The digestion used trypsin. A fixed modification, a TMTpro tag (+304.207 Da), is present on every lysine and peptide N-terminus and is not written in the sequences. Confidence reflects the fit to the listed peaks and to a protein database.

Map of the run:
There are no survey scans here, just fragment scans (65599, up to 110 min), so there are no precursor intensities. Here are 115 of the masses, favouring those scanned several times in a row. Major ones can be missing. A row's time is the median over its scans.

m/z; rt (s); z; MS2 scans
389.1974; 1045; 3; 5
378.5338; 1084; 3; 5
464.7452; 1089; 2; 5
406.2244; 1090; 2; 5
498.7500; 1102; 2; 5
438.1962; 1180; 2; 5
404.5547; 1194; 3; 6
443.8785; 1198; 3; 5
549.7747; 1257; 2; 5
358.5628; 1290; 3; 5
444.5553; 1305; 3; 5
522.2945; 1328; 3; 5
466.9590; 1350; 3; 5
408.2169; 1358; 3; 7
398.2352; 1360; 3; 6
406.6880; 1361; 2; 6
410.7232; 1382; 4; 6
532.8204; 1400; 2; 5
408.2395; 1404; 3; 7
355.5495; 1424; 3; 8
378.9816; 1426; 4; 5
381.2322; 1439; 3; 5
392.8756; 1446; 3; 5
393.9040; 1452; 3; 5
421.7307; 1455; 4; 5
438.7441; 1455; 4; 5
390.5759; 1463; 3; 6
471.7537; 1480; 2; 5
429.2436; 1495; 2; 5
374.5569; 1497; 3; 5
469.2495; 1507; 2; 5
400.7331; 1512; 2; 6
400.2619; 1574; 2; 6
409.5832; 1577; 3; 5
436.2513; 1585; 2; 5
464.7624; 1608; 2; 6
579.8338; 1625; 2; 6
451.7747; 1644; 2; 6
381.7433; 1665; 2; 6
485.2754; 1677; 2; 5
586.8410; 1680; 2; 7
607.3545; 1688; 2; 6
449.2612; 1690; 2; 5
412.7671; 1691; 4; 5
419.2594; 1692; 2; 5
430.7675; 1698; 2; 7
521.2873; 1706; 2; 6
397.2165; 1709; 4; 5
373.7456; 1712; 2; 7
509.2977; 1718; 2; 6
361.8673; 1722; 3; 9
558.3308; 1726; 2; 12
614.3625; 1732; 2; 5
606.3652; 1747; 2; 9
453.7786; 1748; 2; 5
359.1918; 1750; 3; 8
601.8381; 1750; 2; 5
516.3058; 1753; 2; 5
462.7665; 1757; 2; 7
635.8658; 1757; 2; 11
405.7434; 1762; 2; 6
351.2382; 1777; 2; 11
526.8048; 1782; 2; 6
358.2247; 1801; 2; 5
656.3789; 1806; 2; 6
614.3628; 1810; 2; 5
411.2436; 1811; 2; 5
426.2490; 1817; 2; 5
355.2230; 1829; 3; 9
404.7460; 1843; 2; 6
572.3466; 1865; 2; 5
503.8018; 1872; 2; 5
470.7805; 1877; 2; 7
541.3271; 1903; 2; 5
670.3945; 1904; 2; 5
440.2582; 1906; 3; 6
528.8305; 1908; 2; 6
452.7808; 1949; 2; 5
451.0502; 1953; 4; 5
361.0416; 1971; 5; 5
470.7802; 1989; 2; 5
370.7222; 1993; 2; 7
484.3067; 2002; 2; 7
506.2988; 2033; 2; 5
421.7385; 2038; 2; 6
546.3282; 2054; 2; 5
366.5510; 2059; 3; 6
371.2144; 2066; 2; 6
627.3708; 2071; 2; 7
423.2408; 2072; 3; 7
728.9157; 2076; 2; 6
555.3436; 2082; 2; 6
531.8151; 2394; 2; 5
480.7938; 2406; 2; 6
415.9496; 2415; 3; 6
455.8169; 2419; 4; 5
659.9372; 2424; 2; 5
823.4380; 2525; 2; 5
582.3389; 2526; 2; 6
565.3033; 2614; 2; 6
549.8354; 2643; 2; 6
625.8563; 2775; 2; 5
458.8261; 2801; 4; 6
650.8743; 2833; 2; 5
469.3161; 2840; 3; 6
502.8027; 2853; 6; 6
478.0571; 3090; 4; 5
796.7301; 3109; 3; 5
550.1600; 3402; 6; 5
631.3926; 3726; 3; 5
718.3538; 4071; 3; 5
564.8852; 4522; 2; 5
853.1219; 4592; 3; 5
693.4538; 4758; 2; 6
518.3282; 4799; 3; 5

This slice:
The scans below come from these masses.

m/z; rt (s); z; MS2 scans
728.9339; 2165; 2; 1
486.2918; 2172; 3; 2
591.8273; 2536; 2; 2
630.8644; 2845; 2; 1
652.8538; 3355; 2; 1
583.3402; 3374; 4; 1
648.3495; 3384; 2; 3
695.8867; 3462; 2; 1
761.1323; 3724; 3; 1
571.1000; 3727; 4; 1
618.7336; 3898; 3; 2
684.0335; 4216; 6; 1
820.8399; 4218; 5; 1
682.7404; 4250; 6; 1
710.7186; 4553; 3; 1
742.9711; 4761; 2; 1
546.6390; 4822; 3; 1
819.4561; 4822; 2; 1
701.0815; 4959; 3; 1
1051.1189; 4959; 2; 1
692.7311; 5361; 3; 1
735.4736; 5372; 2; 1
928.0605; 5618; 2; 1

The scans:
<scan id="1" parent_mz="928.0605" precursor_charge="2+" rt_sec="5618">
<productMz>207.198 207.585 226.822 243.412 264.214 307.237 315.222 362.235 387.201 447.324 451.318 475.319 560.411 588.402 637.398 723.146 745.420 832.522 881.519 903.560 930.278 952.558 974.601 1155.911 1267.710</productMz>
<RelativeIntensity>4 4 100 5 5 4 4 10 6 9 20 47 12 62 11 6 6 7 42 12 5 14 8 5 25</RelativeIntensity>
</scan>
Ions assigned: b1 = 362.235 | int(PFAA) = 387.201 | a2 = 447.324 | y1 = 451.318 | b2 = 475.319 | a3 = 560.411 | b3 = 588.402 | y2 = 637.398 | b5 = 832.522 | y4 = 881.519 | b6 = 903.560 | y5 = 952.558 | b7 = 974.601 | y8 = 1267.710
Sequences that fit:
* GLIPFAAPFWK, probability 99%

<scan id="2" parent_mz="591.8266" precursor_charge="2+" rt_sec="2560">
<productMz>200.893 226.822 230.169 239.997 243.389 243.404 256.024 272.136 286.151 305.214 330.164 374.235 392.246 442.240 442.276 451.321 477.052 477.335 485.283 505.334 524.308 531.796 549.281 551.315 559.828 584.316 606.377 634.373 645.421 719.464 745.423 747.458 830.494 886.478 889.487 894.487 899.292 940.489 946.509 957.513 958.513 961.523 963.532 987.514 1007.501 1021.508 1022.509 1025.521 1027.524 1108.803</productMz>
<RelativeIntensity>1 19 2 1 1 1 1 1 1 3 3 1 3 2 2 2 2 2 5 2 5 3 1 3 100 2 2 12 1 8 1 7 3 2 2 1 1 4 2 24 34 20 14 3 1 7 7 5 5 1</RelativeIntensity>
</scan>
Ions assigned: y2-NH3 = 272.136 | intact tag = 305.214 | b1 = 392.246 | a2 = 477.335 | y4-CH4SO = 485.283 | b2 = 505.334 | y4 = 549.281 | precursor-CH4SO++ = 559.828 | a3 = 606.377 | b3 = 634.373 | a4 = 719.464 | b4 = 747.458 | b5-CH4SO = 830.494 | b5 = 894.487
Sequences that fit:
* SIEIM[Oxidation]NR, probability 90%

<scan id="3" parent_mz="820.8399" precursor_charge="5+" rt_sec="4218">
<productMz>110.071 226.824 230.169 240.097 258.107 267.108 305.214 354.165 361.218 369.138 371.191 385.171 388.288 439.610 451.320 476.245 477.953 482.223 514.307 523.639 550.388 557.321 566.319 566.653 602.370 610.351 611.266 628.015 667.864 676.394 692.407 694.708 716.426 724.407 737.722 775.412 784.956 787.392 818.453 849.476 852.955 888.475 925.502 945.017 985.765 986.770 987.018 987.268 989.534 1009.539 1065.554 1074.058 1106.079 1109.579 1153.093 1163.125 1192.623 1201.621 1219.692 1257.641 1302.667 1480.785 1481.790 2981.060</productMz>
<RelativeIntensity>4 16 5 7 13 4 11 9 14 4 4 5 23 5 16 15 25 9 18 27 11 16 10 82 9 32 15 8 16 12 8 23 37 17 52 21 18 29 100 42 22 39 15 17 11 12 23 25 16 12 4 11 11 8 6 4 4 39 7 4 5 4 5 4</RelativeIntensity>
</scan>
Ions assigned: immonium H = 110.071 | int(EQ-H2O) = 240.097 | int(EQ) = 258.107 | int(HE) = 267.108 | intact tag = 305.214 | y3 = 361.218 | int(EQL) = 371.191 | int(EPSA) = 385.171 | b6+++ = 439.610 | y4 = 476.245 | b7+++ = 477.953 | b8+++ = 523.639 | b9+++ = 566.653 | b5++ = 602.370 | y8++ = 610.351 | b11+++ = 628.015 | y9++ = 667.864 | b13+++ = 694.708 | b7++ = 716.426 | y10++ = 724.407 | b14+++ = 737.722 | b15+++ = 775.412 | b8++ = 784.956 | y7 = 787.392 | b9++ = 849.476 | y12++ = 852.955 | y13++ = 888.475 | y14++ = 945.017 | y15++ = 1009.539 | y16-NH3++ = 1065.554 | y16++ = 1074.058 | b14++ = 1106.079 | y17++ = 1109.579 | y18++ = 1153.093 | y19-H2O++ = 1192.623 | y19++ = 1201.621 | y8 = 1219.692
Sequences that fit:
* ELSHKLDHEPSAEEIAEQLDKPVDDVSR as its M+1 isotope, probability 99%

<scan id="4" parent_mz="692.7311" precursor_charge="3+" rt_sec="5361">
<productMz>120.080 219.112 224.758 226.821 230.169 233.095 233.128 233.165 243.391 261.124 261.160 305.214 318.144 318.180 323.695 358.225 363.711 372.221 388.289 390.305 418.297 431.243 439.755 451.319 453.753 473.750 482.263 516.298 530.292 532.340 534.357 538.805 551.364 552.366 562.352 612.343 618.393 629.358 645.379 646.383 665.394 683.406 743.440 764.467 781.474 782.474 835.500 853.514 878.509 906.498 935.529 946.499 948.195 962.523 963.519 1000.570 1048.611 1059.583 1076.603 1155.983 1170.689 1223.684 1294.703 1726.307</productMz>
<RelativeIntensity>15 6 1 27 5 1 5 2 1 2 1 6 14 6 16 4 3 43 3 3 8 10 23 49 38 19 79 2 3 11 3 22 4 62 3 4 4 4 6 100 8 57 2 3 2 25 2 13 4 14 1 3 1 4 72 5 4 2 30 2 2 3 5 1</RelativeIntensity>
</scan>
Ions assigned: immonium F = 120.080 | int(FA) = 219.112 | int(MT) = 233.095 | int(PY-CO) = 233.128 | int(LF-CO) = 233.165 | int(PY) = 261.124 | int(LF) = 261.160 | intact tag = 305.214 | int(PYG) = 318.144 | int(GLF) = 318.180 | a1 = 390.305 | b1 = 418.297 | y1 = 451.319 | b2 = 532.340 | y2-H2O = 534.357 | y2 = 552.366 | a3 = 618.393 | b3-NH3 = 629.358 | b3 = 646.383 | y3-H2O = 665.394 | y3 = 683.406 | b4 = 743.440 | y4-H2O = 764.467 | y4 = 782.474 | y5-H2O = 835.500 | y5 = 853.514 | a5 = 878.509 | b5 = 906.498 | a6 = 935.529 | b6-NH3 = 946.499 | b6 = 963.519 | y6 = 1000.570 | a7 = 1048.611 | b7-NH3 = 1059.583 | b7 = 1076.603 | y8 = 1170.689 | b9 = 1294.703
Sequences that fit:
* INNPYGLFAVMTK, probability 99%

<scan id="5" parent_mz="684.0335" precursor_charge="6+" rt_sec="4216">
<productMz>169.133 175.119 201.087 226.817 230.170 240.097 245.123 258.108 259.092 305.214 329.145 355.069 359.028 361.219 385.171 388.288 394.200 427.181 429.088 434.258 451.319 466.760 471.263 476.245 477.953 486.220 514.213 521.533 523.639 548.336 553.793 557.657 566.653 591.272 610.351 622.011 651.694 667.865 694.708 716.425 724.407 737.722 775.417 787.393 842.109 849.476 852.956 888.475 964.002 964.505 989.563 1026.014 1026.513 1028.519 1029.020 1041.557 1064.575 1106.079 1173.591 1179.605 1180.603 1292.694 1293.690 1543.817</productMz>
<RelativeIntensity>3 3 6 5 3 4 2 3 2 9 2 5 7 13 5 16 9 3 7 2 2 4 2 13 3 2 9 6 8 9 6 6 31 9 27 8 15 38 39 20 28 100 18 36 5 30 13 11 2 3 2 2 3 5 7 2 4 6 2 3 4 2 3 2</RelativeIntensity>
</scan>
Ions assigned: y1 = 175.119 | int(AE) = 201.087 | int(EQ-H2O) = 240.097 | y2-NH3 = 245.123 | int(EQ) = 258.108 | int(EE) = 259.092 | intact tag = 305.214 | int(AEQ) = 329.145 | y3 = 361.219 | int(EPSA) = 385.171 | y7++ = 394.200 | int(PVDD) = 427.181 | b1 = 434.258 | y4 = 476.245 | b7+++ = 477.953 | int(EQLD) = 486.220 | int(PSAEE) = 514.213 | b8+++ = 523.639 | int(DK) = 548.336 | b9+++ = 566.653 | y5 = 591.272 | y8++ = 610.351 | b12+++ = 651.694 | y9++ = 667.865 | b13+++ = 694.708 | b7++ = 716.425 | y10++ = 724.407 | b14+++ = 737.722 | b15+++ = 775.417 | y7 = 787.393 | b17+++ = 842.109 | b9++ = 849.476 | y12++ = 852.956 | y13++ = 888.475 | b13++ = 1041.557 | b14++ = 1106.079
Sequences that fit:
* ELSHKLDHEPSAEEIAEQLDKPVDDVSR, probability 99%

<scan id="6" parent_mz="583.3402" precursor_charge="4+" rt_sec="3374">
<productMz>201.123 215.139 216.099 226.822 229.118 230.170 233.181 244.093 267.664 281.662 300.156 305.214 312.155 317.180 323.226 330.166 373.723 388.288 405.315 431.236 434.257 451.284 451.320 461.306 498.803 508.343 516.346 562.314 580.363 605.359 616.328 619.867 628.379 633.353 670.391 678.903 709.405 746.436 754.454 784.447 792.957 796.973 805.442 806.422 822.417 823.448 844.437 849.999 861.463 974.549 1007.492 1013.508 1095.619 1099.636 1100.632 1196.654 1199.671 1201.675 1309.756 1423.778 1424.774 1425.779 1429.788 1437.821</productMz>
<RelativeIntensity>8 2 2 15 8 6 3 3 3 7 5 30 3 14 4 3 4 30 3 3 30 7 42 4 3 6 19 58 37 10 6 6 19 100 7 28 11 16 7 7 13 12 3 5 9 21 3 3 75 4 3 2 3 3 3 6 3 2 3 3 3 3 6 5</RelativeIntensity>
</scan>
Ions assigned: int(LD-CO) = 201.123 | int(IT) = 215.139 | int(NE-CO) = 216.099 | int(LD) = 229.118 | int(NE) = 244.093 | int(ALD) = 300.156 | intact tag = 305.214 | int(DIT-H2O) = 312.155 | int(DIT) = 330.166 | b1 = 434.257 | y1 = 451.320 | b2 = 562.314 | y2 = 580.363 | a3 = 605.359 | b3-NH3 = 616.328 | y5-NH3++ = 619.867 | y5++ = 628.379 | b3 = 633.353 | y6-NH3++ = 670.391 | y6++ = 678.903 | y3 = 709.405 | b4 = 746.436 | b8++ = 754.454 | y8-NH3++ = 784.447 | y8++ = 792.957 | y4-H2O = 805.442 | y4-NH3 = 806.422 | y4 = 823.448 | b5-NH3 = 844.437 | b5 = 861.463 | b6 = 974.549
Sequences that fit:
* EQALDITKNEEK, probability 50%
* EQALDLTKNEEK, probability 50%

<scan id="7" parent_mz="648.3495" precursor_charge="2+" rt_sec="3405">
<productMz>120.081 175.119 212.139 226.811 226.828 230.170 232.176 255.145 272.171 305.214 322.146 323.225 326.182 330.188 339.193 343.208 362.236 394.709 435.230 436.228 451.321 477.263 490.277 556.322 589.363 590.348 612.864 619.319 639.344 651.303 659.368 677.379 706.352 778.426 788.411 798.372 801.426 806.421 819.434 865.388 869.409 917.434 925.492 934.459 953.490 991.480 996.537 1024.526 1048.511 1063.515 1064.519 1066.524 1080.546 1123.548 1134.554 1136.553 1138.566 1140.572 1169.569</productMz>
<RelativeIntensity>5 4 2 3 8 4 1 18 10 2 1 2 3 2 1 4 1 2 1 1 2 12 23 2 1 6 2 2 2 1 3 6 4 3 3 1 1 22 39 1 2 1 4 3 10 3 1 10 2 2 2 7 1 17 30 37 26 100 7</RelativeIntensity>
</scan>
Ions assigned: immonium F = 120.081 | y1 = 175.119 | y2-NH3 = 255.145 | y2 = 272.171 | intact tag = 305.214 | y3-NH3 = 326.182 | y3 = 343.208 | b1 = 362.236 | b2 = 477.263 | y4 = 490.277 | b3 = 590.348 | y5 = 619.319 | precursor-H2O++ = 639.344 | b4-H2O = 659.368 | b4 = 677.379 | y6 = 706.352 | a5 = 778.426 | b5-H2O = 788.411 | y7-H2O = 801.426 | b5 = 806.421 | y7 = 819.434 | y8-NH3 = 917.434 | a6 = 925.492 | y8 = 934.459 | b6 = 953.490 | a7 = 996.537 | b7 = 1024.526
Sequences that fit:
* GDISEFAPR, probability 99%

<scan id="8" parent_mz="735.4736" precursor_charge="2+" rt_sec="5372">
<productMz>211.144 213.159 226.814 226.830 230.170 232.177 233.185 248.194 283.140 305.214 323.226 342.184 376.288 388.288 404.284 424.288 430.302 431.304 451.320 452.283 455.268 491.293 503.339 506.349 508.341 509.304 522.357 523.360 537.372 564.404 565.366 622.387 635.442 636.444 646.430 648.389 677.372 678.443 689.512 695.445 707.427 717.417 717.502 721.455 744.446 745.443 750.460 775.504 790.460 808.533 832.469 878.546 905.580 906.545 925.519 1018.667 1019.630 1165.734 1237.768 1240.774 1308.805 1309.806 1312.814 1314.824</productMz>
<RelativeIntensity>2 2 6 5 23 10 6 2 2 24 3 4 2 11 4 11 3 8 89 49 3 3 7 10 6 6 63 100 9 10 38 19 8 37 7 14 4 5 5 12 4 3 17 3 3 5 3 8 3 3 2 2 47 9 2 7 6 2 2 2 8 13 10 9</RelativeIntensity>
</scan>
Ions assigned: intact tag = 305.214 | int(PLM) = 342.184 | a1 = 424.288 | y1 = 451.320 | b1 = 452.283 | int(IPLM) = 455.268 | a2 = 537.372 | y2 = 564.404 | b2 = 565.366 | y3 = 695.445 | b4 = 775.504 | y4 = 808.533 | a5 = 878.546 | y5 = 905.580 | b5 = 906.545 | y6 = 1018.667 | b6 = 1019.630
Sequences that fit:
* FIPLMIK, probability 99%

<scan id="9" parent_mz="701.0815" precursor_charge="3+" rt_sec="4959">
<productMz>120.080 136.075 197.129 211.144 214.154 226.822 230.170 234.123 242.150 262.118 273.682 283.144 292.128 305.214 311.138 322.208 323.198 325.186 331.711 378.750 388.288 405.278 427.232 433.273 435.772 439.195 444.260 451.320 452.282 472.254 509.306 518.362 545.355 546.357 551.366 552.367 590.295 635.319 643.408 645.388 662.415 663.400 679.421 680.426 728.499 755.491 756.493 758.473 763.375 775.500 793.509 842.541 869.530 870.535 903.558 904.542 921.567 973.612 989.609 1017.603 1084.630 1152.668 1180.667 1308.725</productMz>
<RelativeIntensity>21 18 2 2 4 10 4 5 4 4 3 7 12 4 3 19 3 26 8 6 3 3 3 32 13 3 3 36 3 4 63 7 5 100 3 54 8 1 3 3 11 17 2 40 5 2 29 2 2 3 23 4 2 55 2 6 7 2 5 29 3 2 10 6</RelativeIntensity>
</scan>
Ions assigned: immonium F = 120.080 | immonium Y = 136.075 | int(LP) = 211.144 | int(QI-CO) = 214.154 | int(NF-CO) = 234.123 | int(QI) = 242.150 | int(NF) = 262.118 | int(FY-CO) = 283.144 | int(YQ) = 292.128 | intact tag = 305.214 | int(FY) = 311.138 | int(PLN) = 325.186 | y3-H2O++ = 331.711 | a1 = 405.278 | b1 = 433.273 | int(FYQ) = 439.195 | y1 = 451.320 | y5-H2O++ = 452.282 | int(PLNF) = 472.254 | a2 = 518.362 | b2 = 546.357 | y2 = 552.367 | int(PLNFY) = 635.319 | b3 = 643.408 | y3-H2O = 662.415 | y3-NH3 = 663.400 | y3 = 680.426 | a4 = 728.499 | b4 = 756.493 | int(PLNFYQ) = 763.375 | y4-H2O = 775.500 | y4 = 793.509 | a5 = 842.541 | b5 = 870.535 | y5-H2O = 903.558 | y5-NH3 = 904.542 | y5 = 921.567 | a6 = 989.609 | b6 = 1017.603 | y6 = 1084.630 | a7 = 1152.668 | b7 = 1180.667 | b8 = 1308.725
Sequences that fit:
* QLPLNFYQIQTK, probability 99%

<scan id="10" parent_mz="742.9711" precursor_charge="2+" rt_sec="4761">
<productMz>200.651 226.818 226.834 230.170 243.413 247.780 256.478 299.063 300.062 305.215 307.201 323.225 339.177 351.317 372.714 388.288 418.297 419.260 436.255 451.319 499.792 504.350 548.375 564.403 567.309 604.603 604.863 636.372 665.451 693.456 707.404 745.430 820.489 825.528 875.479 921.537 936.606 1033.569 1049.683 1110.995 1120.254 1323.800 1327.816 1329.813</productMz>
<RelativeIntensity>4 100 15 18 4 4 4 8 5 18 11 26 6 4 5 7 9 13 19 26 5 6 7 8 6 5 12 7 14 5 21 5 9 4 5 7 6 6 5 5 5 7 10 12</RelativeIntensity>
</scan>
Ions assigned: intact tag = 305.215 | b1 = 436.255 | y1 = 451.319 | y2 = 564.403 | b3 = 636.372 | y3 = 665.451 | b4 = 707.404 | b5 = 820.489 | b6 = 921.537 | y6 = 936.606 | y7 = 1049.683
Sequences that fit:
* MISAITLK, probability 99%

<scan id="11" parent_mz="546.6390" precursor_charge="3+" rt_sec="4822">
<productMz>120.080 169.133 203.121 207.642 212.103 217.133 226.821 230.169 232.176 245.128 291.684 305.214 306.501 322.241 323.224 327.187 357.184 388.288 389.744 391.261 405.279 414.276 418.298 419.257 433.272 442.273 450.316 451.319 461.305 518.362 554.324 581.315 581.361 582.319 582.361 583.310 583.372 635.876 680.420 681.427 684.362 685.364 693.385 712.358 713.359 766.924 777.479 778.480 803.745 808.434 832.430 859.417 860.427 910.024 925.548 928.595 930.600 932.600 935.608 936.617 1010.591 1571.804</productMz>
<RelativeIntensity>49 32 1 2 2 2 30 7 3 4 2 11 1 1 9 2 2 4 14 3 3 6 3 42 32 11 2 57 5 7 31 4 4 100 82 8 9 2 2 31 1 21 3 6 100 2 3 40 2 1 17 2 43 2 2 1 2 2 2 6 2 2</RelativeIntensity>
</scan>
Ions assigned: immonium F = 120.080 | int(FP-CO) = 217.133 | int(FP) = 245.128 | y2++ = 291.684 | intact tag = 305.214 | y4++ = 389.744 | a1 = 391.261 | b1 = 419.257 | y1 = 451.319 | a2 = 554.324 | b2 = 582.319 | y2 = 582.361 | y3 = 681.427 | a3 = 685.364 | b3 = 713.359 | y4 = 778.480 | a4 = 832.430 | b4 = 860.427 | y5 = 925.548
Sequences that fit:
* NYMFPVMK, probability 99%

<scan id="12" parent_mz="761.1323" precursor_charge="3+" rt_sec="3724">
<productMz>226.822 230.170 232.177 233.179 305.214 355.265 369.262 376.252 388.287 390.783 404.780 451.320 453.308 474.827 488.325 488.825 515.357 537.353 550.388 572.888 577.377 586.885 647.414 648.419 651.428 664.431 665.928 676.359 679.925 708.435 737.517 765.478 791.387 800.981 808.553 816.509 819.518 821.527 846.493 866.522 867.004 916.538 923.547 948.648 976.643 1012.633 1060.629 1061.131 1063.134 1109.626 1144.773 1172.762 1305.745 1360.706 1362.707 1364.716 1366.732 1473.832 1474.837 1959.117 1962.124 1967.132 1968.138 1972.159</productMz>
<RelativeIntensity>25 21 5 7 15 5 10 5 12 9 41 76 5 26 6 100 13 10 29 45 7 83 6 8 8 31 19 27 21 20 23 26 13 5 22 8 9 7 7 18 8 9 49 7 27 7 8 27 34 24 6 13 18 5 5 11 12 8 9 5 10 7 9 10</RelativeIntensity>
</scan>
Ions assigned: intact tag = 305.214 | b1++ = 369.262 | b2++ = 404.780 | y1 = 451.320 | b3++ = 453.308 | b4++ = 488.825 | b5++ = 537.353 | y2 = 550.388 | b6++ = 586.885 | y3 = 664.431 | b7++ = 679.925 | b8++ = 708.435 | b1 = 737.517 | y4 = 765.478 | b2 = 808.553 | y5 = 866.522 | y6 = 923.547 | a4 = 948.648 | b4 = 976.643 | y7 = 1109.626 | a6 = 1144.773 | b6 = 1172.762 | y9 = 1305.745 | y11 = 1473.832 | y11 iso1 = 1474.837
Sequences that fit:
* KAPAPVWGTTNVK, probability 99%

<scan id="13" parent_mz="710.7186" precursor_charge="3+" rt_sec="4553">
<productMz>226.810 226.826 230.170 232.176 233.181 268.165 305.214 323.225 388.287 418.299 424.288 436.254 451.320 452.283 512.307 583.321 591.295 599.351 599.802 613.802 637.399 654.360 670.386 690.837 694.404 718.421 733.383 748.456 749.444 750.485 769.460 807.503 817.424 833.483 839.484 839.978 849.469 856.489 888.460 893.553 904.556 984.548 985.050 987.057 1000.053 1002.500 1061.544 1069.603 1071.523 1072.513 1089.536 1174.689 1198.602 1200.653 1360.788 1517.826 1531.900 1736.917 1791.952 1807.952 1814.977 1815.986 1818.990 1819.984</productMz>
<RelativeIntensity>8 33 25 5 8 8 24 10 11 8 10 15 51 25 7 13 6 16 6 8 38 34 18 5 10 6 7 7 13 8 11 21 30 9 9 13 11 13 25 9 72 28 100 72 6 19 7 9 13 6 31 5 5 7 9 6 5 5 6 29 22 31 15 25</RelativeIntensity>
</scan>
Ions assigned: int(PGL) = 268.165 | intact tag = 305.214 | b1 = 436.254 | y1 = 451.320 | b2 = 583.321 | b8++ = 613.802 | y2 = 637.399 | b3 = 654.360 | b10++ = 690.837 | y3 = 750.485 | y4 = 807.503 | b4 = 817.424 | b5 = 888.460 | y5 = 904.556 | b6 = 1002.500 | a7 = 1061.544 | b7-H2O = 1071.523 | b7-NH3 = 1072.513 | b7 = 1089.536
Sequences that fit:
* MFAYANSHPGLWK, probability 99%
Probable co-eluting peptide: FFAVSVNPIRNEK/3 at m/z 710.42, with b2 = 599.351 | b3 = 670.386 | y3 = 694.404 | b4 = 769.460 | b5 = 856.489 | b7 = 1069.603 | y7 = 1174.689 | y9 = 1360.788

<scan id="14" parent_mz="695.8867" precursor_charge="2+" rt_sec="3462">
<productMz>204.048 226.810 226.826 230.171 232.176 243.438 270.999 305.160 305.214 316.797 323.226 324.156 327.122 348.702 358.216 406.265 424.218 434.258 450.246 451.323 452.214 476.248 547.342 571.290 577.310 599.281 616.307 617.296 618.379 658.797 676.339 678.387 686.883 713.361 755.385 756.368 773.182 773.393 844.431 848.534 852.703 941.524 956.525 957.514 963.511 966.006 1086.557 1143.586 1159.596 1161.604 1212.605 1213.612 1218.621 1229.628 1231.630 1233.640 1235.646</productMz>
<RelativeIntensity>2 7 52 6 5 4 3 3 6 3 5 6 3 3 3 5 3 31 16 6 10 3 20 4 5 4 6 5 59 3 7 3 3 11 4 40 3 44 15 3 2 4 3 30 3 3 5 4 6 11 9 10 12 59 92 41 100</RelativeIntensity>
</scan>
Ions assigned: y2-NH3 = 305.160 | intact tag = 305.214 | int(PPE) = 324.156 | a1 = 406.265 | b1 = 434.258 | y3 = 450.246 | int(PPEQ) = 452.214 | b2 = 547.342 | int(PPEQF) = 599.281 | b3 = 618.379 | y5 = 676.339 | precursor-H2O++ = 686.883 | y6-H2O = 755.385 | y6-NH3 = 756.368 | y6 = 773.393 | y7 = 844.431 | b6 = 941.524 | y8 = 957.514
Sequences that fit:
* ELAPPEQFR, probability 99%

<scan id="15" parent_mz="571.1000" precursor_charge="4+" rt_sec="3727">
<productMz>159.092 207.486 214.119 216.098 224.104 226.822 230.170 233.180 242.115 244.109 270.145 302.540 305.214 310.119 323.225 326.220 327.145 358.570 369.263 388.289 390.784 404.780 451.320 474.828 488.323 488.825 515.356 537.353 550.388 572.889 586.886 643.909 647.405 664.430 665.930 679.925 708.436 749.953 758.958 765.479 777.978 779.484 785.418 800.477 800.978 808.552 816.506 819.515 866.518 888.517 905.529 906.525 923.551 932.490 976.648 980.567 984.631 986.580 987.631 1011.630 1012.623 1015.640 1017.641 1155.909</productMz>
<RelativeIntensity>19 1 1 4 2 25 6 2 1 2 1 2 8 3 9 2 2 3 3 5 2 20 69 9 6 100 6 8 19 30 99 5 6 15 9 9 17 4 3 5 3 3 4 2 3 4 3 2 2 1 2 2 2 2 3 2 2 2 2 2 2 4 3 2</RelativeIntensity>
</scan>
Same neutral mass as scan 12, at another charge and at about the same time. Recurring here: scan 12's b7++, b8++, y1, y2, y3, y4, y5 and y6.
Ions assigned: immonium W = 159.092 | int(NV) = 214.119 | int(TN) = 216.098 | int(WG) = 244.109 | intact tag = 305.214 | b1++ = 369.263 | b2++ = 404.780 | y1 = 451.320 | b4++ = 488.825 | b5++ = 537.353 | y2 = 550.388 | b6++ = 586.886 | y3-NH3 = 647.405 | y3 = 664.430 | b7++ = 679.925 | b8++ = 708.436 | b9-H2O++ = 749.953 | b9++ = 758.958 | y4 = 765.479 | b10-H2O++ = 800.477 | b10-NH3++ = 800.978 | b2 = 808.552 | y5 = 866.518 | y6-H2O = 905.529 | y6-NH3 = 906.525 | y6 = 923.551 | b4 = 976.648
Sequences that fit:
* KAPAPVWGTTNVK, probability 99%

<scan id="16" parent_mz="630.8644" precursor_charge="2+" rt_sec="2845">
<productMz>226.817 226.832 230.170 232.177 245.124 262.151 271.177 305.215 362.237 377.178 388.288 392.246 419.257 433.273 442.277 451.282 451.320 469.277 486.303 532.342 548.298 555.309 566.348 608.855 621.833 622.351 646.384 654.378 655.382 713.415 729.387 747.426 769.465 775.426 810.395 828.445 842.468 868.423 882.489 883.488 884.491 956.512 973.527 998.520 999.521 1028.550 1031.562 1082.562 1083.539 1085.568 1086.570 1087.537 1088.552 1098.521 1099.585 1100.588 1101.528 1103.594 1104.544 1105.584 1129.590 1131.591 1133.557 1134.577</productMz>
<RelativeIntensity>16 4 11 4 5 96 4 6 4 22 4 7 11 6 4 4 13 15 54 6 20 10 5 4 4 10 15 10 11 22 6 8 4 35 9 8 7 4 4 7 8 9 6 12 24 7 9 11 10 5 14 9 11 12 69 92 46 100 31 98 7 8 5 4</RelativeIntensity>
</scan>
Ions assigned: y2-NH3 = 271.177 | intact tag = 305.215 | b1 = 419.257 | y4-NH3 = 469.277 | y4 = 486.303 | b2 = 532.342 | precursor-NH3++ = 622.351 | b3 = 646.384 | y6 = 729.387 | a4 = 747.426 | b4 = 775.426 | y7 = 842.468 | b6 = 973.527
Sequences that fit:
* NLNEPTLR, probability 98%

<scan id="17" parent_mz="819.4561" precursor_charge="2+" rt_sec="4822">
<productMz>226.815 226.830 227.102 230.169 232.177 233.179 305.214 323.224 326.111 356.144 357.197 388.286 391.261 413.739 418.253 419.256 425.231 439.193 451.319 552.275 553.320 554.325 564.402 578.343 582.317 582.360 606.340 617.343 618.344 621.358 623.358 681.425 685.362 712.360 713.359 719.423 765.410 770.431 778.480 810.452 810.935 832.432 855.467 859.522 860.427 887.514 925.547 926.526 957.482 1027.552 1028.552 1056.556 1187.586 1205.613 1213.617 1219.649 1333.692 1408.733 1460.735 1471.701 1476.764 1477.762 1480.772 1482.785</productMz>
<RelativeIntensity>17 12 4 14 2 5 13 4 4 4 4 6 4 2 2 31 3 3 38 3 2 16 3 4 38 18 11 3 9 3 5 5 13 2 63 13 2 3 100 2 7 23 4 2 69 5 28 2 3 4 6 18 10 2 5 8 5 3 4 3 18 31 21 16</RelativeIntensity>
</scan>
Same neutral mass as scan 11, at another charge and at about the same time. The peaks in common include scan 11's b2, b3, b4, y1, y2, y3, y4 and y5.
Ions assigned: intact tag = 305.214 | a1 = 391.261 | b1 = 419.256 | y1 = 451.319 | a2 = 554.325 | b2 = 582.317 | y2 = 582.360 | y3 = 681.425 | a3 = 685.362 | b3 = 713.359 | y4 = 778.480 | precursor-H2O++ = 810.452 | precursor-NH3++ = 810.935 | a4 = 832.432 | b4 = 860.427 | y5 = 925.547 | b5 = 957.482 | a6 = 1028.552 | b6 = 1056.556 | b7 = 1187.586 | y7 = 1219.649
Sequences that fit:
* NYMFPVMK, probability 99%

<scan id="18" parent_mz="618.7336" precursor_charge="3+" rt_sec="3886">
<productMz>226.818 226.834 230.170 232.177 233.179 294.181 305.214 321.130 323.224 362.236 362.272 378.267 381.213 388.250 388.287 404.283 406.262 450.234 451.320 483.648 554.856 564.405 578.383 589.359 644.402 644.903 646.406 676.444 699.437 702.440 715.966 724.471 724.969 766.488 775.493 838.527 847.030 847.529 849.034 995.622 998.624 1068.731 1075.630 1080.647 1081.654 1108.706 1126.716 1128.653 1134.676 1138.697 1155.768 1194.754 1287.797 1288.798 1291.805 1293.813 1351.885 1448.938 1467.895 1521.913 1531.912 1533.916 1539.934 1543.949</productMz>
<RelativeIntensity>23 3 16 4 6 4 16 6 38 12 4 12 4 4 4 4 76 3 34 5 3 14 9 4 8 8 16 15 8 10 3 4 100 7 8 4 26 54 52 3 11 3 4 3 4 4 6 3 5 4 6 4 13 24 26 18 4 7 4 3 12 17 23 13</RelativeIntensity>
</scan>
Ions assigned: no assignments
Sequences that fit: unassigned

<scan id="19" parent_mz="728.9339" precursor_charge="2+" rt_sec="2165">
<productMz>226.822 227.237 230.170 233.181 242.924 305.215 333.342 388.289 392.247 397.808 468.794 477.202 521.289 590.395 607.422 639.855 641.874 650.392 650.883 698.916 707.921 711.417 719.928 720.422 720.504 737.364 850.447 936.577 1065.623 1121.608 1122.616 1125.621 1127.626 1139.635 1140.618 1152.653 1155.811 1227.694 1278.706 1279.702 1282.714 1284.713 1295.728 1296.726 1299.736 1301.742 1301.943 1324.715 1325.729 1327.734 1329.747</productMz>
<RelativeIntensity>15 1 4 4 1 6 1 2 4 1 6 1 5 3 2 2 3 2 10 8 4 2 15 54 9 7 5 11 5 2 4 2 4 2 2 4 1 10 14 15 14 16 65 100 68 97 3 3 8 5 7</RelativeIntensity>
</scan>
Ions assigned: intact tag = 305.215 | b1 = 392.247 | y5++ = 468.794 | b2 = 521.289 | y2-NH3 = 590.395 | y2 = 607.422 | b6++ = 641.874 | precursor-H2O++ = 719.928 | precursor-NH3++ = 720.422 | y3 = 720.504 | b4 = 737.364 | b5 = 850.447 | y5 = 936.577 | y6 = 1065.623
Sequences that fit:
* SESELKR, probability 95%

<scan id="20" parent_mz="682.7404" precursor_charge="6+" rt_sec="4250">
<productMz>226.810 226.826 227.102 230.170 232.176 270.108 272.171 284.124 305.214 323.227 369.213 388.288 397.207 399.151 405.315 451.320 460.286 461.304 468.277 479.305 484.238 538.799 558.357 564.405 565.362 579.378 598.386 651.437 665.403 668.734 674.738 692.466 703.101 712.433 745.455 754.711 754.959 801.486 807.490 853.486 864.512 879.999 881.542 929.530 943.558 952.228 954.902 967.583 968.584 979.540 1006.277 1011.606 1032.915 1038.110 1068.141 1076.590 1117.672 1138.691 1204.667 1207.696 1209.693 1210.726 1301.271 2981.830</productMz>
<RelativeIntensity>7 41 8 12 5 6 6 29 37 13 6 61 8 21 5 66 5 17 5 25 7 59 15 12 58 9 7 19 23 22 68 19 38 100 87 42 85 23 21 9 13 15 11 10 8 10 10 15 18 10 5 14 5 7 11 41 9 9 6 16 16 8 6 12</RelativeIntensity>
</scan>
Ions assigned: int(PN[Deamidated]G) = 270.108 | intact tag = 305.214 | int(PN[Deamidated]GE) = 399.151 | y1 = 451.320 | b1 = 468.277 | b3++ = 479.305 | y7++ = 538.799 | y2 = 565.362 | b14+++ = 674.738 | b15+++ = 712.433 | b16+++ = 745.455 | y4 = 807.490 | y5 = 864.512 | y10++ = 879.999 | y11++ = 929.530 | y6 = 979.540 | b14++ = 1011.606 | b15++ = 1068.141 | y7 = 1076.590 | b16++ = 1117.672 | b18++ = 1210.726
Sequences that fit:
* YGKPSVVTRPGLGTIVVSYKPN[Deamidated]GEINK, probability 98%

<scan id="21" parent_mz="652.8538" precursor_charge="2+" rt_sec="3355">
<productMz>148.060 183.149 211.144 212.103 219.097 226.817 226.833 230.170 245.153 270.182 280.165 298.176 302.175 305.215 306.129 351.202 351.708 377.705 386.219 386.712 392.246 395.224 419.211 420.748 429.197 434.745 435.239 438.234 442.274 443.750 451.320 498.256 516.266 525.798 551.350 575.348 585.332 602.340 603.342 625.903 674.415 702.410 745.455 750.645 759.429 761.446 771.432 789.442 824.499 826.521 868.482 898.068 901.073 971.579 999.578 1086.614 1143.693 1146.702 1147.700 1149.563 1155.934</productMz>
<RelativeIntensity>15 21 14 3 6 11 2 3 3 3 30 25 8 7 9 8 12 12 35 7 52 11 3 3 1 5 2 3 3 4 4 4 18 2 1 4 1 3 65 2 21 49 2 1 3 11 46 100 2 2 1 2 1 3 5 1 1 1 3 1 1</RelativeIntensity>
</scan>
Ions assigned: y1 = 148.060 | int(PL-CO) = 183.149 | int(PL) = 211.144 | int(PN) = 212.103 | y2 = 219.097 | int(SPL-H2O) = 280.165 | int(SPL) = 298.176 | intact tag = 305.215 | y3 = 306.129 | b1 = 392.246 | y4 = 419.211 | y5-H2O = 498.256 | y5 = 516.266 | a3 = 575.348 | b3-H2O = 585.332 | b3 = 603.342 | a4 = 674.415 | b4 = 702.410 | a5 = 761.446 | b5-H2O = 771.432 | b5 = 789.442 | b6-H2O = 868.482 | a7 = 971.579 | b7 = 999.578 | b8 = 1086.614
Sequences that fit:
* SPNVSPLSAE, probability 99%

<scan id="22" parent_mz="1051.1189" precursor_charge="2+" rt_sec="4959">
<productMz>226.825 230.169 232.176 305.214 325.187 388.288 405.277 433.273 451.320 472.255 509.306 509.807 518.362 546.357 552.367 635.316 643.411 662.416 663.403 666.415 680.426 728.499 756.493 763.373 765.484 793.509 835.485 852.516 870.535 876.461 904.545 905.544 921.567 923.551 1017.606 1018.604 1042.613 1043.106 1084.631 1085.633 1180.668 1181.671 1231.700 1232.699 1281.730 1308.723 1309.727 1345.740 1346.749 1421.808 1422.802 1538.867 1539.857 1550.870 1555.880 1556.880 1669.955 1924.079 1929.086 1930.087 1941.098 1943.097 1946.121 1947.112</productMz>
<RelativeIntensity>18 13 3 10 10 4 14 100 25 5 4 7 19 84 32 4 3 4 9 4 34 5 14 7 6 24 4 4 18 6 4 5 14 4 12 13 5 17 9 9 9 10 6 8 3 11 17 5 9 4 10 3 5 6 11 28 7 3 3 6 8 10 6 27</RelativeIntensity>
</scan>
The same neutral mass as scan 9, at another charge and at about the same time. The peaks in common include scan 9's b7, b8, y1, y2, y3, y4, y5 and y6.
Ions assigned: intact tag = 305.214 | int(PLN) = 325.187 | a1 = 405.277 | b1 = 433.273 | y1 = 451.320 | int(PLNF) = 472.255 | a2 = 518.362 | b2 = 546.357 | y2 = 552.367 | int(PLNFY) = 635.316 | b3 = 643.411 | y3-H2O = 662.416 | y3-NH3 = 663.403 | y3 = 680.426 | a4 = 728.499 | b4 = 756.493 | int(PLNFYQ) = 763.373 | y4 = 793.509 | b5 = 870.535 | y5-NH3 = 904.545 | y5 = 921.567 | b6 = 1017.606 | b6 iso1 = 1018.604 | precursor-NH3++ = 1042.613 | y6 = 1084.631 | y6 iso1 = 1085.633 | b7 = 1180.668 | b7 iso1 = 1181.671 | y7 = 1231.700 | y7 iso1 = 1232.699 | b8 = 1308.723 | b8 iso1 = 1309.727 | y8 = 1345.740 | b9 = 1421.808 | y10 = 1555.880
Sequences that fit:
* QLPLNFYQIQTK, probability 99%

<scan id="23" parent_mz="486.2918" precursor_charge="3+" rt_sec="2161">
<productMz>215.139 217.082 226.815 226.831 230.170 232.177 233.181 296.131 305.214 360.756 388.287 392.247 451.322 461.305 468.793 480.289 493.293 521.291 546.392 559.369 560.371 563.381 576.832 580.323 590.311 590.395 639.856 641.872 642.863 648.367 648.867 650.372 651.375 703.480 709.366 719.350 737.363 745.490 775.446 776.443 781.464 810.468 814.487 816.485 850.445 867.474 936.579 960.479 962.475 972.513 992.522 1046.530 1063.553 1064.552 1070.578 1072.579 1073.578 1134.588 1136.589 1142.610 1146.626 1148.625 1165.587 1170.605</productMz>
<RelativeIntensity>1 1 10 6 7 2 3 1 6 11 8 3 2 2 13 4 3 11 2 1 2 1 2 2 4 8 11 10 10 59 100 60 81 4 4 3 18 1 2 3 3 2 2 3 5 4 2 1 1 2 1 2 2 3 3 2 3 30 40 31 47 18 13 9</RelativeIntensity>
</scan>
The same neutral mass as scan 19, at another charge and at about the same time. Recurring here: scan 19's b1, b2, b4, b5, b6++, y5 and y5++.
Ions assigned: intact tag = 305.214 | y3++ = 360.756 | b1 = 392.247 | y5++ = 468.793 | precursor-H2O+++ = 480.289 | a2 = 493.293 | b2 = 521.291 | a3 = 580.323 | b3-H2O = 590.311 | y2-NH3 = 590.395 | b6++ = 641.872 | y3-NH3 = 703.480 | a4 = 709.366 | b4-H2O = 719.350 | b4 = 737.363 | b5 = 850.445 | y5 = 936.579
Sequences that fit:
* SESELKR, probability 90%

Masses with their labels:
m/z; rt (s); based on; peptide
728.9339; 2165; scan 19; SESELKR
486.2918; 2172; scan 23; SESELKR
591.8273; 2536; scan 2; SIEIM[Oxidation]NR
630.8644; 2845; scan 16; NLNEPTLR
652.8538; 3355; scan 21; SPNVSPLSAE
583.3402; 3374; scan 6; EQALDITKNEEK (I or L uncertain)
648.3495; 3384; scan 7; GDISEFAPR
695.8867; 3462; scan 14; ELAPPEQFR
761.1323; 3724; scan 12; KAPAPVWGTTNVK
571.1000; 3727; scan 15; KAPAPVWGTTNVK
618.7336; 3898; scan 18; unlabelled
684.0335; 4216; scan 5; ELSHKLDHEPSAEEIAEQLDKPVDDVSR
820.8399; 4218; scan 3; ELSHKLDHEPSAEEIAEQLDKPVDDVSR as its M+1 isotope
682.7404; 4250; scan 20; YGKPSVVTRPGLGTIVVSYKPN[Deamidated]GEINK
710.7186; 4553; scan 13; MFAYANSHPGLWK
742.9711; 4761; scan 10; MISAITLK
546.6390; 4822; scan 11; NYMFPVMK
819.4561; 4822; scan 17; NYMFPVMK
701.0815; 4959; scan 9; QLPLNFYQIQTK
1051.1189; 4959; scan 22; QLPLNFYQIQTK
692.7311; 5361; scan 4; INNPYGLFAVMTK
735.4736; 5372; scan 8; FIPLMIK
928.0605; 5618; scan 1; GLIPFAAPFWK